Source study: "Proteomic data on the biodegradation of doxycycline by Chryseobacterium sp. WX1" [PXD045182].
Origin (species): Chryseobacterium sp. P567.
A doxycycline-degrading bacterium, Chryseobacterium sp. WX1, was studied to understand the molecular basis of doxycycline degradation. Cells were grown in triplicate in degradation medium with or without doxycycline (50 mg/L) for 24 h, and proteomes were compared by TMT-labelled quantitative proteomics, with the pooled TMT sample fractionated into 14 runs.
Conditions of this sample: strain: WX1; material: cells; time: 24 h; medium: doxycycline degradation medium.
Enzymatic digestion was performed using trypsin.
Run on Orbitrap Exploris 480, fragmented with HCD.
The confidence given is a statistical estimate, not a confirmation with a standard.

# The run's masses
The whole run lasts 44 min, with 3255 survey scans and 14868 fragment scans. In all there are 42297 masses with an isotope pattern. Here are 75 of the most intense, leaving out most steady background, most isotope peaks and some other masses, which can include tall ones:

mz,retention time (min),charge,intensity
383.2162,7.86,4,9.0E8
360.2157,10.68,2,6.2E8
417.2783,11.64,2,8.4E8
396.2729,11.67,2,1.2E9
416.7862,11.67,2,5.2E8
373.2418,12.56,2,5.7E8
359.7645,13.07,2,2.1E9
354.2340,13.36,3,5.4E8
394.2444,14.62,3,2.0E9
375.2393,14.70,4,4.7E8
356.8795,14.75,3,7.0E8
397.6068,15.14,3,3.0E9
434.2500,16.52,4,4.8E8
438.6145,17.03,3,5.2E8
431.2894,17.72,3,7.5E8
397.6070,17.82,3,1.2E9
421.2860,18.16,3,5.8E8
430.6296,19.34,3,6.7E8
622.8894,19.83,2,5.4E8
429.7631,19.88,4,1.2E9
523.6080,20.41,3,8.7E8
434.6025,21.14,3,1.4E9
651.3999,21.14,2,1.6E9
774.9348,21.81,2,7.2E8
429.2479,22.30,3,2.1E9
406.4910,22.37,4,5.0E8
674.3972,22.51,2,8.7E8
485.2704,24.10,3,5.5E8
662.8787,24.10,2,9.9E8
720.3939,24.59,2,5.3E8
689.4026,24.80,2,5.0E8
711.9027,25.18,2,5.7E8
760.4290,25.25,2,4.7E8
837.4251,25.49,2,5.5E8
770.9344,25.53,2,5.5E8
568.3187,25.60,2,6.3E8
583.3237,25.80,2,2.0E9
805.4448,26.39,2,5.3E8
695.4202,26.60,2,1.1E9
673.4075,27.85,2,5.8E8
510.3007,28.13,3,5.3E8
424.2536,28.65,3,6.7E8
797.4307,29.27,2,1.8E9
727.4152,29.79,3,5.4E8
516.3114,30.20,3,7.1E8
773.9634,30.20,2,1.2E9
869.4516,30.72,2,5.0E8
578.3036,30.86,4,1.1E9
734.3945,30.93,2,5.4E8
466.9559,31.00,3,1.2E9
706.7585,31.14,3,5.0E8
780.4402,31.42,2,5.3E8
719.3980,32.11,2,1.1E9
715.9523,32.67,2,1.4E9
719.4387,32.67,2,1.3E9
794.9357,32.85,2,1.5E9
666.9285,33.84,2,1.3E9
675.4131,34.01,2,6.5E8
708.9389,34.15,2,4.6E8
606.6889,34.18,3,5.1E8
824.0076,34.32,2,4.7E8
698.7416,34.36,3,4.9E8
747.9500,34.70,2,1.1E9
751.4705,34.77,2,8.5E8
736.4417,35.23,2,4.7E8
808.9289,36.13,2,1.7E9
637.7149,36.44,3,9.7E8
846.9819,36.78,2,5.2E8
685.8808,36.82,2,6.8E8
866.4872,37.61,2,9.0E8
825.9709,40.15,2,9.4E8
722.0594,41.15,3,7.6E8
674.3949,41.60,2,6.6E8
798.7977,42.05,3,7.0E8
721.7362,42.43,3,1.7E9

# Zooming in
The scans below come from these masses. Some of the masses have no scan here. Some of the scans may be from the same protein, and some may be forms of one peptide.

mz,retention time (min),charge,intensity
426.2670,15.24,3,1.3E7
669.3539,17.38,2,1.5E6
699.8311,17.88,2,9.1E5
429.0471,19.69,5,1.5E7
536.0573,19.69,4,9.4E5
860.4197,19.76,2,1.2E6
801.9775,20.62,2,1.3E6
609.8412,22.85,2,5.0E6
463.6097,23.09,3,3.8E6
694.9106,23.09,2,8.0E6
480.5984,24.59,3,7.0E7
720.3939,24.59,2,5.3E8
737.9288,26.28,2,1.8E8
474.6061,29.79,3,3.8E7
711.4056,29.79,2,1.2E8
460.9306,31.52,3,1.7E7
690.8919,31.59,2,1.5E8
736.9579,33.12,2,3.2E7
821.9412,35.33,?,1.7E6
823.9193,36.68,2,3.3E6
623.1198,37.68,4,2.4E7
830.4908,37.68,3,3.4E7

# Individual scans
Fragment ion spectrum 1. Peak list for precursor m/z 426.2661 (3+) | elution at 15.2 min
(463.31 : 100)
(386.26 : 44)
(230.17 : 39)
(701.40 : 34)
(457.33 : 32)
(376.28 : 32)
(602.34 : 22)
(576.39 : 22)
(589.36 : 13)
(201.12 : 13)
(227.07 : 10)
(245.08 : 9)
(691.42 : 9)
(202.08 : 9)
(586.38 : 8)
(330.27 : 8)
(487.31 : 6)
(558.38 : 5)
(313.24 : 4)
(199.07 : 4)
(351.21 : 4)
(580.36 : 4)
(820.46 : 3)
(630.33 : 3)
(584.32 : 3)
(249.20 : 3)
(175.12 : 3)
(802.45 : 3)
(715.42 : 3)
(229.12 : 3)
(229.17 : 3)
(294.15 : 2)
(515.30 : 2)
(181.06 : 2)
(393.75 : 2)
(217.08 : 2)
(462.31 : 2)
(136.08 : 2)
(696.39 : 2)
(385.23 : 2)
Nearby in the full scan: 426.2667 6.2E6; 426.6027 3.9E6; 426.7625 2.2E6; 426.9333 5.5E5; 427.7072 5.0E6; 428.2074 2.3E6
Match: (tmt)-GSLVDLSK(tmt)
Probability: 80%
Also possible: other (prob. 20%)
Source protein: MBL fold metallo-hydrolase (EG352_06635, A0AAD0YUS5, Chryseobacterium indologenes), if the peptide is right
Peaks accounted for: 201.12 (int SL), 229.12 (int DL), 230.17 (cleaved tag), 376.28 (y_1), 463.31 (y_2), 487.31 (b_3), 558.38 (y_3-H2O), 576.39 (y_3), 586.38 (b_4), 691.42 (y_4), 701.40 (b_5)

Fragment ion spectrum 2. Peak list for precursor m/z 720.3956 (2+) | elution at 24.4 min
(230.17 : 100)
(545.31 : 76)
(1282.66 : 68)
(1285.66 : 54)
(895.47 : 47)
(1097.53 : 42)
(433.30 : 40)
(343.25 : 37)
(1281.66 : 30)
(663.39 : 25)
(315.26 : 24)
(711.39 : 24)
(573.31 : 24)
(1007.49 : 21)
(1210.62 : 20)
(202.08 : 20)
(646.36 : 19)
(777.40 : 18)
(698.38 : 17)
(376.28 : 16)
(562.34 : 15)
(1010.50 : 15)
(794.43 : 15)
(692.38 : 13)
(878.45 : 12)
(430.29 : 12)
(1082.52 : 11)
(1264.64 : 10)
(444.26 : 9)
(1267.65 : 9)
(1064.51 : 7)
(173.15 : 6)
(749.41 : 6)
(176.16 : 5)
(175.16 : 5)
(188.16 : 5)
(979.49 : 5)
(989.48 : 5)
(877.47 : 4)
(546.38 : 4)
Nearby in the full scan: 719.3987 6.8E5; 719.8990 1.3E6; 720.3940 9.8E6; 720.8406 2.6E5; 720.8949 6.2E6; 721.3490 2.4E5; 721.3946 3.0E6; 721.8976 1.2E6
Match: (tmt)-LSDTMTEGK(tmt)
Probability: 99%
Also possible: none found
Source protein: Dihydrolipoamide acetyltransferase component of pyruvate dehydrogenase complex (EU348_21620, A0A411DTF4, Chryseobacterium indologenes)
Peaks accounted for: 230.17 (cleaved tag), 315.26 (a_1), 343.25 (b_1), 376.28 (y_1), 430.29 (b_2), 433.30 (y_2), 545.31 (b_3), 562.34 (y_3), 646.36 (b_4), 663.39 (y_4), 711.39 (prec-H2O 2+), 749.41 (a_5), 777.40 (b_5), 794.43 (y_5), 877.47 (y_6-H2O), 878.45 (b_6), 895.47 (y_6), 979.49 (a_7), 989.48 (b_7-H2O), 1007.49 (b_7), 1010.50 (y_7), 1064.51 (b_8), 1097.53 (y_8)

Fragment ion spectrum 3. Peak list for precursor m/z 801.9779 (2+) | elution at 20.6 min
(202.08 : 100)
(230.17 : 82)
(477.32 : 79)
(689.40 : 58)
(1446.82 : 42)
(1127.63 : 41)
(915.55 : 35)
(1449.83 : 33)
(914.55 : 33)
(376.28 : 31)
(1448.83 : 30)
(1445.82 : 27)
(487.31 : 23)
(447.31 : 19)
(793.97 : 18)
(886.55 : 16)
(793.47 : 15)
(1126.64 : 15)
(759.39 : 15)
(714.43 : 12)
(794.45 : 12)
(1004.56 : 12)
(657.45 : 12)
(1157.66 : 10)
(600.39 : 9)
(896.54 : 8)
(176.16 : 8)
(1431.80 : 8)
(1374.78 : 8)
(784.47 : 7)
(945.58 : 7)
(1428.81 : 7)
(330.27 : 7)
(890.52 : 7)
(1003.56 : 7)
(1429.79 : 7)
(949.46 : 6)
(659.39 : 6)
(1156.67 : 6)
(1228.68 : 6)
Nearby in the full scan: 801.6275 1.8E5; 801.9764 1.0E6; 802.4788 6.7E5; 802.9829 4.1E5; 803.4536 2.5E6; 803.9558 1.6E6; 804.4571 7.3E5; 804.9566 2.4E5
Match: K(tmt)EINSLPDTK(tmt)
Probability: 55%
Also possible: K(tmt)EINSIPDTK(tmt) (prob. 25%); (tmt)-KEINSIPDTK(tmt) (prob. 5%)
Source protein: Dihydrolipoamide acetyltransferase component of pyruvate dehydrogenase complex (EU348_21620, A0A411DTF4, Chryseobacterium indologenes)
Fragments explained for the leading candidate: 230.17 (cleaved tag), 330.27 (a_1), 376.28 (y_1), 477.32 (y_2), 487.31 (b_2), 600.39 (b_3), 689.40 (y_4), 714.43 (b_4), 793.47 (prec-NH3 2+), 793.97 (prec-NH3 2+ M+1), 886.55 (a_6), 896.54 (b_6-H2O), 914.55 (b_6), 915.55 (b_6 M+1), 1003.56 (y_7), 1126.64 (b_8)

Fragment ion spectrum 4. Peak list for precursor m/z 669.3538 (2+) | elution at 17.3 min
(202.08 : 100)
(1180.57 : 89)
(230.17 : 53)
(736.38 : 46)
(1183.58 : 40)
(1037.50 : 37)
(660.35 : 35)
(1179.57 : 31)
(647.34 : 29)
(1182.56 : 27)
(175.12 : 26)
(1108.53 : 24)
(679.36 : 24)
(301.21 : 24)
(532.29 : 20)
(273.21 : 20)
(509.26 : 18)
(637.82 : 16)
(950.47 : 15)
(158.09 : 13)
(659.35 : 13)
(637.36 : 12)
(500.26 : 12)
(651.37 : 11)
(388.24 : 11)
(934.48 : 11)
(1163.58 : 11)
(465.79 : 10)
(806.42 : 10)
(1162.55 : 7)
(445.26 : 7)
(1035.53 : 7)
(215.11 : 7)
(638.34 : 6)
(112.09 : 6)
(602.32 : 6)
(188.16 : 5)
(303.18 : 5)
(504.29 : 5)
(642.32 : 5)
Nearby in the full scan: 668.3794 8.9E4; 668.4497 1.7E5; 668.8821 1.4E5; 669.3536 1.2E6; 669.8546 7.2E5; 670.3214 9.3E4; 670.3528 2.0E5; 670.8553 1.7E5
Match: (tmt)-ASGSFGPTTAGR
Probability: 99%
Also possible: none found
Source protein: Fumarate hydratase class I (AOB46_09875, A0A0N0ZW58, Chryseobacterium indologenes)
Peaks accounted for: 112.09 (imm R-NH3), 158.09 (y_1-NH3), 175.12 (y_1), 215.11 (y_2-NH3), 230.17 (cleaved tag), 273.21 (a_1), 301.21 (b_1), 303.18 (y_3), 388.24 (b_2), 445.26 (b_3), 504.29 (a_4), 532.29 (b_4), 602.32 (y_6), 642.32 (y_7-NH3), 651.37 (a_5), 659.35 (y_7), 660.35 (prec-H2O 2+), 679.36 (b_5), 736.38 (b_6), 806.42 (y_8), 934.48 (b_8), 950.47 (y_10), 1035.53 (b_9), 1037.50 (y_11), 1163.58 (b_11)

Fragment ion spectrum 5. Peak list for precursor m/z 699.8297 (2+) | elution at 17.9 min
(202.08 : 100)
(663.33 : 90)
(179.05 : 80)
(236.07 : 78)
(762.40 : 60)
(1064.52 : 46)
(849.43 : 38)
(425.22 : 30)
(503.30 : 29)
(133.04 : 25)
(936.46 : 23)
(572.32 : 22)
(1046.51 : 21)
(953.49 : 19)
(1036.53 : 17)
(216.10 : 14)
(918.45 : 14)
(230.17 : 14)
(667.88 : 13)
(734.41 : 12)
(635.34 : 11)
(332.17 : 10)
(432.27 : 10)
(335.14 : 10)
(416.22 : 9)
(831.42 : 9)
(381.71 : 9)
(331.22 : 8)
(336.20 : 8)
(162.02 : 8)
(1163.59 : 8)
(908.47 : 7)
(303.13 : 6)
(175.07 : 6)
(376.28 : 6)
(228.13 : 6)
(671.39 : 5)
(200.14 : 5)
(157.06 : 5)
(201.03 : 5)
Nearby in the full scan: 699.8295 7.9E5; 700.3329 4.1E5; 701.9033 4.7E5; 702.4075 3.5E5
Match: (tmt)-TTAC(cam)VSSQVGC(cam)
Probability: 99%
Also possible: none found
Source protein: Probable dual-specificity RNA methyltransferase RlmN (rlmN, A0A1Z3W353, Chryseobacterium indologenes)
Peaks accounted for: 133.04 (imm C(cam)), 157.06 (int SS-H2O), 175.07 (int SS), 179.05 (y_1), 200.14 (int QV-CO), 216.10 (int SQ), 228.13 (int QV), 230.17 (cleaved tag), 236.07 (y_2), 303.13 (int SSQ), 331.22 (b_1), 335.14 (y_3), 432.27 (b_2), 503.30 (b_3), 635.34 (a_4), 663.33 (b_4), 734.41 (a_5), 762.40 (b_5), 831.42 (b_6-H2O), 849.43 (b_6), 908.47 (a_7), 918.45 (b_7-H2O), 936.46 (b_7), 1036.53 (a_8), 1046.51 (b_8-H2O), 1064.52 (b_8), 1163.59 (b_9)

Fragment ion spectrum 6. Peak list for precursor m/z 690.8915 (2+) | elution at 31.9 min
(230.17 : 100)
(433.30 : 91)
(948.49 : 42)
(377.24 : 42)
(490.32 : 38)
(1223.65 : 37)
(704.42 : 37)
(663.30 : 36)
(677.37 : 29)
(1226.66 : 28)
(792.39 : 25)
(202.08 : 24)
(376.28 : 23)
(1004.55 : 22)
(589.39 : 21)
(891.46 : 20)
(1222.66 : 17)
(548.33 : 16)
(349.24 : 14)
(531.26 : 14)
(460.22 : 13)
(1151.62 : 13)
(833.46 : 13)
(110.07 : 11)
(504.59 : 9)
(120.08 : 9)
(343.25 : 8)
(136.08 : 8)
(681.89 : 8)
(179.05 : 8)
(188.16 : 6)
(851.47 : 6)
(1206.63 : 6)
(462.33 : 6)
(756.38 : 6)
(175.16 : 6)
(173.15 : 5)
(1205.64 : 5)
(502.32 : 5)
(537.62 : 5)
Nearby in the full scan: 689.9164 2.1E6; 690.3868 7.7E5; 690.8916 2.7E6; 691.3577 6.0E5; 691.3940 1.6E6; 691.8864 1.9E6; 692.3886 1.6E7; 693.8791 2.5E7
Match: (tmt)-FLVDEN(deam)GK(tmt)
Probability: 99%
Also possible: none found
Source protein: a variant or close relative of Glutathione peroxidase (EG352_04020, A0A2P1DVY3, Chryseobacterium indologenes)
Peaks accounted for: 120.08 (imm F), 230.17 (cleaved tag), 349.24 (a_1), 376.28 (y_1), 377.24 (b_1), 433.30 (y_2), 462.33 (a_2), 490.32 (b_2), 548.33 (y_3), 589.39 (b_3), 677.37 (y_4), 681.89 (prec-H2O 2+), 704.42 (b_4), 792.39 (y_5), 833.46 (b_5), 891.46 (y_6), 948.49 (b_6), 1004.55 (y_7)

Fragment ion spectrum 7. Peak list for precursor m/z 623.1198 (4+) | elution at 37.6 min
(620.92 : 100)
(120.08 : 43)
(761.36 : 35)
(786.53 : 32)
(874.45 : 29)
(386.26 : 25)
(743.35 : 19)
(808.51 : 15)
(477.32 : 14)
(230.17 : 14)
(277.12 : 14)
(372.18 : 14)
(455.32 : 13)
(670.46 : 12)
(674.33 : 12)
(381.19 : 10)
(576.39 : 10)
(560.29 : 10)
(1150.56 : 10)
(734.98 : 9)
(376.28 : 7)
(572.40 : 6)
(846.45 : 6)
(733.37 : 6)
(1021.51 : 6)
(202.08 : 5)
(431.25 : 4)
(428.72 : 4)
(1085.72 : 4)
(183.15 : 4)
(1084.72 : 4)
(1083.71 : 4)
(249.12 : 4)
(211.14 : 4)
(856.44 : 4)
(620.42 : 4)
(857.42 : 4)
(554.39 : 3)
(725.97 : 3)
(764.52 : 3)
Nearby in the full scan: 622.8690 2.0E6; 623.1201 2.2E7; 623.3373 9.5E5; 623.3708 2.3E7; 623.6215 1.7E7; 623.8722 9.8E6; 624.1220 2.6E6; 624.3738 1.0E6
Match: (tmt)-SNENSLFEVPK(tmt)PLVTK(tmt)
Probability: 99%
Also possible: none found
Source protein: Flavin reductase family protein (EU348_15495, A0A411DQ53, Chryseobacterium indologenes)
Peaks accounted for: 120.08 (imm F), 183.15 (int PL-CO), 211.14 (int PL), 230.17 (cleaved tag), 249.12 (int FE-CO), 277.12 (int FE), 376.28 (y_1), 431.25 (b_2), 455.32 (int PK(tmt)), 477.32 (y_2), 554.39 (int VPK(tmt)), 560.29 (b_3), 572.40 (y_6 2+), 576.39 (y_3), 620.92 (y_7 2+), 670.46 (y_8 2+), 674.33 (b_4), 725.97 (y_9-H2O 2+), 733.37 (a_5), 734.98 (y_9 2+), 743.35 (b_5-H2O), 761.36 (b_5), 764.52 (int PK(tmt)PLV), 786.53 (y_5), 808.51 (y_10 2+), 846.45 (a_6), 856.44 (b_6-H2O), 857.42 (b_6-NH3), 874.45 (b_6), 1021.51 (b_7), 1150.56 (b_8)

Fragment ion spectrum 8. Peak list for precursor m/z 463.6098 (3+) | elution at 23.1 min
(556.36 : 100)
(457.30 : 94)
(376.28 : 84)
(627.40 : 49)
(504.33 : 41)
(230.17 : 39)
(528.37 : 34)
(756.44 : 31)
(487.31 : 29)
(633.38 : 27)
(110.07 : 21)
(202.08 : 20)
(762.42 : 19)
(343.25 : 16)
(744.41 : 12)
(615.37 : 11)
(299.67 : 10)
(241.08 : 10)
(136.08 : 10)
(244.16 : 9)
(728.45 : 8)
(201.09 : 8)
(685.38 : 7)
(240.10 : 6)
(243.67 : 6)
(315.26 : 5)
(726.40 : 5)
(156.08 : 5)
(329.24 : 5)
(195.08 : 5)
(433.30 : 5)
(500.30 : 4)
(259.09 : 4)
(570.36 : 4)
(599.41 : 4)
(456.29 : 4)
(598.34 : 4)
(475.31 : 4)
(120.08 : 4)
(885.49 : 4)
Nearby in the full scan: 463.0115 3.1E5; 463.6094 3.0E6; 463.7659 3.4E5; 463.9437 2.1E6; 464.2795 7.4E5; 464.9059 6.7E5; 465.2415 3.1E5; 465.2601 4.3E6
Match: (tmt)-INVAEEQK(tmt)
Probability: 99%
Also possible: none found
Source protein: Flavodoxin family protein (EU348_03440, A0A411DIT7, Chryseobacterium indologenes)
Peaks accounted for: 201.09 (int AE), 230.17 (cleaved tag), 241.08 (int EE-H2O), 244.16 (y_2-NH3 2+), 259.09 (int EE), 315.26 (a_1), 343.25 (b_1), 376.28 (y_1), 457.30 (b_2), 487.31 (y_2-NH3), 504.33 (y_2), 528.37 (a_3), 556.36 (b_3), 599.41 (a_4), 615.37 (y_3-H2O), 627.40 (b_4), 633.38 (y_3), 728.45 (a_5), 744.41 (y_4-H2O), 756.44 (b_5), 762.42 (y_4), 885.49 (b_6)

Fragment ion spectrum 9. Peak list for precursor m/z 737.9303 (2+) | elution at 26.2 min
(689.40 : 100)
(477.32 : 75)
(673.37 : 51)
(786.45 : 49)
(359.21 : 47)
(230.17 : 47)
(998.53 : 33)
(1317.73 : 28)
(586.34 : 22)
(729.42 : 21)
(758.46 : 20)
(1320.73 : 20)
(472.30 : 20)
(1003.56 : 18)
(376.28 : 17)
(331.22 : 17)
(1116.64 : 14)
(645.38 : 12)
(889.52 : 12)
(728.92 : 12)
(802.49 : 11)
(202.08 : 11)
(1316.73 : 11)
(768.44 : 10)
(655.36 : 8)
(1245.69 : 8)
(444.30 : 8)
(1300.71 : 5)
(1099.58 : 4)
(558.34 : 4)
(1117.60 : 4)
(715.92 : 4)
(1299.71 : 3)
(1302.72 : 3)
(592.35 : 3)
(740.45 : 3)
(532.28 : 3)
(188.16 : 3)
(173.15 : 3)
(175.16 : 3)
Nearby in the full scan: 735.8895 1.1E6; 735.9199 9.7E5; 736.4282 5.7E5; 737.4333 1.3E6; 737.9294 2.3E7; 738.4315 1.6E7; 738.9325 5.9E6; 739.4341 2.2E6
Match: (tmt)-EINSIPDTK(tmt)
Probability: 50%
Also possible: (tmt)-EINSLPDTK(tmt) (prob. 50%)
Mass alone cannot separate the I and L versions.
Source protein: Dihydrolipoamide acetyltransferase component of pyruvate dehydrogenase complex (EU348_21620, A0A411DTF4, Chryseobacterium indologenes)
Fragments explained for the leading candidate: 230.17 (cleaved tag), 331.22 (a_1), 359.21 (b_1), 376.28 (y_1), 444.30 (a_2), 472.30 (b_2), 477.32 (y_2), 558.34 (a_3), 586.34 (b_3), 592.35 (y_3), 645.38 (a_4), 655.36 (b_4-H2O), 673.37 (b_4), 689.40 (y_4), 728.92 (prec-H2O 2+), 729.42 (prec-NH3 2+), 758.46 (a_5), 768.44 (b_5-H2O), 786.45 (b_5), 802.49 (y_5), 889.52 (y_6), 998.53 (b_7), 1003.56 (y_7), 1099.58 (b_8), 1116.64 (y_8)

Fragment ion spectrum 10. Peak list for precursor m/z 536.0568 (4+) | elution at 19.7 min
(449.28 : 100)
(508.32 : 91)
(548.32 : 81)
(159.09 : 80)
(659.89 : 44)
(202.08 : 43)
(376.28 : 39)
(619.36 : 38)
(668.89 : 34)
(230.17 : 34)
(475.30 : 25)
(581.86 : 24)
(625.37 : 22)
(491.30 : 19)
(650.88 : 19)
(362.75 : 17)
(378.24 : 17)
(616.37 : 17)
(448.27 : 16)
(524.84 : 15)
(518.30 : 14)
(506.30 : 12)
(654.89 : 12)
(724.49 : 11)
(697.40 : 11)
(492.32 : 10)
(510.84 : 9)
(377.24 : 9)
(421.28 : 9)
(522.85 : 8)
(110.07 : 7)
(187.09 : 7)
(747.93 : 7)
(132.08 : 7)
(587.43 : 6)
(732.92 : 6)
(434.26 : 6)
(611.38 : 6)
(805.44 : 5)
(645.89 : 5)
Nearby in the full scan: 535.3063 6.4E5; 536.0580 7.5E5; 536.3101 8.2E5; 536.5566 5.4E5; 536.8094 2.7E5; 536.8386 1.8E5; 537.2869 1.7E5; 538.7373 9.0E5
Match: (tmt)-K(tmt)HPQVNSSWAGDK(tmt)
Probability: 99%
Also possible: none found
Source protein: Dihydrolipoamide acetyltransferase component of pyruvate dehydrogenase complex (EU348_21620, A0A411DTF4, Chryseobacterium indologenes)
Peaks accounted for: 110.07 (imm H), 159.09 (imm W), 230.17 (cleaved tag), 362.75 (b_2 2+), 376.28 (y_1), 475.30 (b_4 2+), 491.30 (y_2), 524.84 (b_5 2+), 548.32 (y_3), 581.86 (b_6 2+), 587.43 (b_1), 616.37 (b_7-H2O 2+), 619.36 (y_4), 625.37 (b_7 2+), 659.89 (b_8-H2O 2+), 668.89 (b_8 2+), 724.49 (b_2), 805.44 (y_5)

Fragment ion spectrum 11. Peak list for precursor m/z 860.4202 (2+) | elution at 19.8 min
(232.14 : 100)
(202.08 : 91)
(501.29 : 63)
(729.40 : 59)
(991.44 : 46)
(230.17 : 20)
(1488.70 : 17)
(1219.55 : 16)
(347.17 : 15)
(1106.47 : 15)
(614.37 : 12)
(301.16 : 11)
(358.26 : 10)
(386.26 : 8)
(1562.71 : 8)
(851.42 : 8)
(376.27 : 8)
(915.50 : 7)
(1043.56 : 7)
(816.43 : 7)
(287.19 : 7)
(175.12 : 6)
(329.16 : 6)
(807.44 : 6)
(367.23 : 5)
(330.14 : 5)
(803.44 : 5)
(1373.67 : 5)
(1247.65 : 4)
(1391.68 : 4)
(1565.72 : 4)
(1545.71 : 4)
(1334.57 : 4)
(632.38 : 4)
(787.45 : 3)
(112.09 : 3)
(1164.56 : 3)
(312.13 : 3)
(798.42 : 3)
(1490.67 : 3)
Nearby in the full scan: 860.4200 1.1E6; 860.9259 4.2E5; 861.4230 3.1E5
Match: (tmt)-GVDIN(deam)SVQGSGEN(deam)GR
Probability: 99%
Also possible: none found
Source protein: Dihydrolipoamide acetyltransferase component of pyruvate dehydrogenase complex (EU348_21620, A0A411DTF4, Chryseobacterium indologenes)
Peaks accounted for: 112.09 (imm R-NH3), 175.12 (y_1), 230.17 (cleaved tag), 232.14 (y_2), 287.19 (b_1), 329.16 (y_3-H2O), 330.14 (y_3-NH3), 347.17 (y_3), 358.26 (a_2), 386.26 (b_2), 501.29 (b_3), 614.37 (b_4), 729.40 (b_5), 798.42 (b_6-H2O), 816.43 (b_6), 851.42 (prec-H2O 2+), 915.50 (b_7), 991.44 (y_10), 1043.56 (b_8), 1106.47 (y_11), 1219.55 (y_12), 1334.57 (y_13), 1373.67 (b_12), 1488.70 (b_13)

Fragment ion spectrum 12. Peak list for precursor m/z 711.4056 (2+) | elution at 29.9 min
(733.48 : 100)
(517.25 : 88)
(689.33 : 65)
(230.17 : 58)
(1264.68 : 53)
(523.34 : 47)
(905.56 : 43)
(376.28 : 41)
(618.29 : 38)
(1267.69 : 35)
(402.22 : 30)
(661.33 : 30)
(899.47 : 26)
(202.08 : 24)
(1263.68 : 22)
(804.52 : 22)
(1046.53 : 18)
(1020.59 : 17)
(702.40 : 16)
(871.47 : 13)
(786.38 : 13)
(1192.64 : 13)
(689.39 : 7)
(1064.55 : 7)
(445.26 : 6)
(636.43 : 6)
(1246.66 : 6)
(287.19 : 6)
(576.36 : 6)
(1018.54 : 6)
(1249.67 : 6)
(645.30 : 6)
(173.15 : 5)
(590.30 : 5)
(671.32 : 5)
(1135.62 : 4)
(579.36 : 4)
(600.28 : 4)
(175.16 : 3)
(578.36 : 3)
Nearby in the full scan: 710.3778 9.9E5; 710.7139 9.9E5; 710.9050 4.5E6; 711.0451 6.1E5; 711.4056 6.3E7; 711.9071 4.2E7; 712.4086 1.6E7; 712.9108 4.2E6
Match: (tmt)-GDDTAPIFK(tmt)
Probability: 99%
Also possible: none found
Source protein: Glutathione peroxidase (EG352_04020, A0A2P1DVY3, Chryseobacterium indologenes)
Peaks accounted for: 230.17 (cleaved tag), 287.19 (b_1), 376.28 (y_1), 402.22 (b_2), 517.25 (b_3), 523.34 (y_2), 590.30 (a_4), 600.28 (b_4-H2O), 618.29 (b_4), 636.43 (y_3), 661.33 (a_5), 671.32 (b_5-H2O), 689.33 (b_5), 702.40 (prec-H2O 2+), 733.48 (y_4), 786.38 (b_6), 804.52 (y_5), 871.47 (a_7), 899.47 (b_7), 905.56 (y_6), 1018.54 (a_8), 1020.59 (y_7), 1046.53 (b_8), 1135.62 (y_8)

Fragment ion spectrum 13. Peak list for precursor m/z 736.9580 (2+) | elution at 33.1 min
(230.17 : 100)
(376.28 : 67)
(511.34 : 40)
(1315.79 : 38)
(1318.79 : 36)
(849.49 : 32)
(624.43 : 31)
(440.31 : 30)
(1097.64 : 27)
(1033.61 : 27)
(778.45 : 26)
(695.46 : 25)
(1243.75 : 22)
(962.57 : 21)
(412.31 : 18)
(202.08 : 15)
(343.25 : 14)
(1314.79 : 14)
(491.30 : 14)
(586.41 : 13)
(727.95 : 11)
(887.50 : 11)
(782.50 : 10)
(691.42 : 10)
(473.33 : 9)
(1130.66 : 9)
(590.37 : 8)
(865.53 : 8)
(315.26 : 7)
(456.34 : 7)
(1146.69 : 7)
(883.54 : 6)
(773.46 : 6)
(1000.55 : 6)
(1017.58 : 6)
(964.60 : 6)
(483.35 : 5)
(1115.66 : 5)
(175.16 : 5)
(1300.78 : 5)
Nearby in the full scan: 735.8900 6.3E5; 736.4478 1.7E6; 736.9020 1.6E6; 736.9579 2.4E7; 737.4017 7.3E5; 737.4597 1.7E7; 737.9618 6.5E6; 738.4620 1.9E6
Match: (tmt)-PIALASTVDK(tmt)
Probability: 99%
Also possible: none found
Source protein: Flavin reductase family protein (EU348_15495, A0A411DQ53, Chryseobacterium indologenes)
Peaks accounted for: 230.17 (cleaved tag), 376.28 (y_1), 412.31 (a_2), 440.31 (b_2), 483.35 (a_3), 491.30 (y_2), 511.34 (b_3), 590.37 (y_3), 624.43 (b_4), 691.42 (y_4), 695.46 (b_5), 727.95 (prec-H2O 2+), 778.45 (y_5), 782.50 (b_6), 849.49 (y_6), 865.53 (b_7-H2O), 883.54 (b_7), 962.57 (y_7), 964.60 (b_8-H2O), 1033.61 (y_8), 1097.64 (b_9), 1146.69 (y_9)

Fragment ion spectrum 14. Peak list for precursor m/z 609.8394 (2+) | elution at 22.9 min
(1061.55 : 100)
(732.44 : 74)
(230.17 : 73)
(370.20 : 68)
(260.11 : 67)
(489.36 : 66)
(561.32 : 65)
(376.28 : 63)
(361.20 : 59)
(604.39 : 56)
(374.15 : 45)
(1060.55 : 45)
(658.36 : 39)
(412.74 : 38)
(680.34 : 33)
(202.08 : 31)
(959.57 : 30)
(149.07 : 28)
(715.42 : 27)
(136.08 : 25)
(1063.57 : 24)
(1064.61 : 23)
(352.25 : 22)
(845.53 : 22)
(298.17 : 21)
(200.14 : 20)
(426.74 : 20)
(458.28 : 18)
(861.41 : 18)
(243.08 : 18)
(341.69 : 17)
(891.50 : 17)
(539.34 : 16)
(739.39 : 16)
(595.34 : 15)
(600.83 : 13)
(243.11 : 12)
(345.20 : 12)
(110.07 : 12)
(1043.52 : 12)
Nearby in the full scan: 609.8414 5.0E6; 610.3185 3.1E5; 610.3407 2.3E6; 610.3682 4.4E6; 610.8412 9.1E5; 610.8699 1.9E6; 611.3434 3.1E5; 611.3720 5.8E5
Match: MQNIQDLK(tmt)
Probability: 99%
Also possible: none found
Source protein: Uncharacterized protein (EU348_19125, A0A411DS15, Chryseobacterium indologenes)
Peaks accounted for: 230.17 (cleaved tag), 243.08 (b_2-NH3), 260.11 (b_2), 374.15 (b_3), 376.28 (y_1), 489.36 (y_2), 600.83 (prec-H2O 2+), 604.39 (y_3), 715.42 (y_4-NH3), 732.44 (y_4), 845.53 (y_5), 959.57 (y_6)

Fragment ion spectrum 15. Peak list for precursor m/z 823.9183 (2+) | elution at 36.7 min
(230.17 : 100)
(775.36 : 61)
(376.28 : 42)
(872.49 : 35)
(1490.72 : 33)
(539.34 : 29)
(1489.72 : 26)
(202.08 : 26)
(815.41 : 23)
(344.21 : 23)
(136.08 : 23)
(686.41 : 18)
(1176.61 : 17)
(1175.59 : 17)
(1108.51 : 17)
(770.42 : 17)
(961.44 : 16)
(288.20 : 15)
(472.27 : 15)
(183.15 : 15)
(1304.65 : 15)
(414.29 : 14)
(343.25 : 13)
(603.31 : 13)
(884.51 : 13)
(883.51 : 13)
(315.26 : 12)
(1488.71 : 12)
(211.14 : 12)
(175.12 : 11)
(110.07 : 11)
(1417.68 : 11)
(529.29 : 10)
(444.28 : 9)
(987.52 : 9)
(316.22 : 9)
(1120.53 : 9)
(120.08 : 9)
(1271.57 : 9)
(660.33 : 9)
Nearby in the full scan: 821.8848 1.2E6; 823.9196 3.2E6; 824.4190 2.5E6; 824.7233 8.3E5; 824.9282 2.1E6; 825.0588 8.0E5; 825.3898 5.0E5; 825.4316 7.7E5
Match: (tmt)-NQGMDWFYK(tmt)
Probability: 90%
Also possible: none found
Source protein: Uncharacterized protein (EU348_05625, A0A411DK28, Chryseobacterium indologenes)
Peaks accounted for: 120.08 (imm F), 136.08 (imm Y), 230.17 (cleaved tag), 316.22 (a_1), 344.21 (b_1), 376.28 (y_1), 444.28 (a_2), 472.27 (b_2), 529.29 (b_3), 539.34 (y_2), 660.33 (b_4), 686.41 (y_3), 775.36 (b_5), 815.41 (prec-NH3 2+), 872.49 (y_4), 961.44 (b_6), 987.52 (y_5), 1108.51 (b_7), 1175.59 (y_7), 1271.57 (b_8)

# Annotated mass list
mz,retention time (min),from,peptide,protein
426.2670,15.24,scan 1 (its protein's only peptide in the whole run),(tmt)-GSLVDLSK(tmt) (uncertain),"MBL fold metallo-hydrolase (A0AAD0YUS5), if the peptide is right (rests on one peptide)"
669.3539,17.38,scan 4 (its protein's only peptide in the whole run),(tmt)-ASGSFGPTTAGR,Fumarate hydratase class I (A0A0N0ZW58) (rests on one peptide)
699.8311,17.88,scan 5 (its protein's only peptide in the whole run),(tmt)-TTAC(cam)VSSQVGC(cam),rlmN (rests on one peptide)
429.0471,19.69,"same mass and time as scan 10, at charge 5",(tmt)-K(tmt)HPQVNSSWAGDK(tmt),Dihydrolipoamide acetyltransferase component of pyruvate dehydrogenase complex (A0A411DTF4)
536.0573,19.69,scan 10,(tmt)-K(tmt)HPQVNSSWAGDK(tmt),Dihydrolipoamide acetyltransferase component of pyruvate dehydrogenase complex (A0A411DTF4)
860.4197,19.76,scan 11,(tmt)-GVDIN(deam)SVQGSGEN(deam)GR,Dihydrolipoamide acetyltransferase component of pyruvate dehydrogenase complex (A0A411DTF4)
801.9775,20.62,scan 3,K(tmt)EINSLPDTK(tmt) (site uncertain),Dihydrolipoamide acetyltransferase component of pyruvate dehydrogenase complex (A0A411DTF4)
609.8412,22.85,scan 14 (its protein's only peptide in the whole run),MQNIQDLK(tmt),Uncharacterized protein (A0A411DS15) (rests on one peptide)
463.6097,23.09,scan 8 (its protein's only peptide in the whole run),(tmt)-INVAEEQK(tmt),Flavodoxin family protein (A0A411DIT7) (rests on one peptide)
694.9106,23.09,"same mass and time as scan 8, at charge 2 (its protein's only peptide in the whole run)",(tmt)-INVAEEQK(tmt),Flavodoxin family protein (A0A411DIT7) (rests on one peptide)
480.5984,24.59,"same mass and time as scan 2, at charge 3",(tmt)-LSDTMTEGK(tmt),Dihydrolipoamide acetyltransferase component of pyruvate dehydrogenase complex (A0A411DTF4)
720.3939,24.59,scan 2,(tmt)-LSDTMTEGK(tmt),Dihydrolipoamide acetyltransferase component of pyruvate dehydrogenase complex (A0A411DTF4)
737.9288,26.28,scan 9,(tmt)-EINSIPDTK(tmt) (I or L uncertain),Dihydrolipoamide acetyltransferase component of pyruvate dehydrogenase complex (A0A411DTF4)
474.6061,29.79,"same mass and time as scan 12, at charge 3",(tmt)-GDDTAPIFK(tmt),Glutathione peroxidase (A0A2P1DVY3)
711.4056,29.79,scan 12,(tmt)-GDDTAPIFK(tmt),Glutathione peroxidase (A0A2P1DVY3)
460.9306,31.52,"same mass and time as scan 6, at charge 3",(tmt)-FLVDEN(deam)GK(tmt),a variant or close relative of Glutathione peroxidase (A0A2P1DVY3)
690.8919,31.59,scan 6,(tmt)-FLVDEN(deam)GK(tmt),a variant or close relative of Glutathione peroxidase (A0A2P1DVY3)
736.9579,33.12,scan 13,(tmt)-PIALASTVDK(tmt),Flavin reductase family protein (A0A411DQ53)
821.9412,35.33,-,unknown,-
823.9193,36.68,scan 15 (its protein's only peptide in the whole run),(tmt)-NQGMDWFYK(tmt),Uncharacterized protein (A0A411DK28) (rests on one peptide)
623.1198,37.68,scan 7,(tmt)-SNENSLFEVPK(tmt)PLVTK(tmt),Flavin reductase family protein (A0A411DQ53)
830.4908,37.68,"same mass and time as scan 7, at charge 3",(tmt)-SNENSLFEVPK(tmt)PLVTK(tmt),Flavin reductase family protein (A0A411DQ53)

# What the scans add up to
- Scans 2, 3, 9, 10 and 11: 5 peptides of Dihydrolipoamide acetyltransferase component of pyruvate dehydrogenase complex (EU348_21620, A0A411DTF4, Chryseobacterium indologenes). These scans cover residues 10-18, 258-272, 350-359 and 376-388 of its 531 residues.
- Scans 6 and 12: 2 peptides of Glutathione peroxidase (EG352_04020, A0A2P1DVY3, Chryseobacterium indologenes) or of its close relatives.
- Scans 7 and 13: 2 peptides of Flavin reductase family protein (EU348_15495, A0A411DQ53, Chryseobacterium indologenes). These scans cover residues 26-35 and 194-209 of its 274 residues.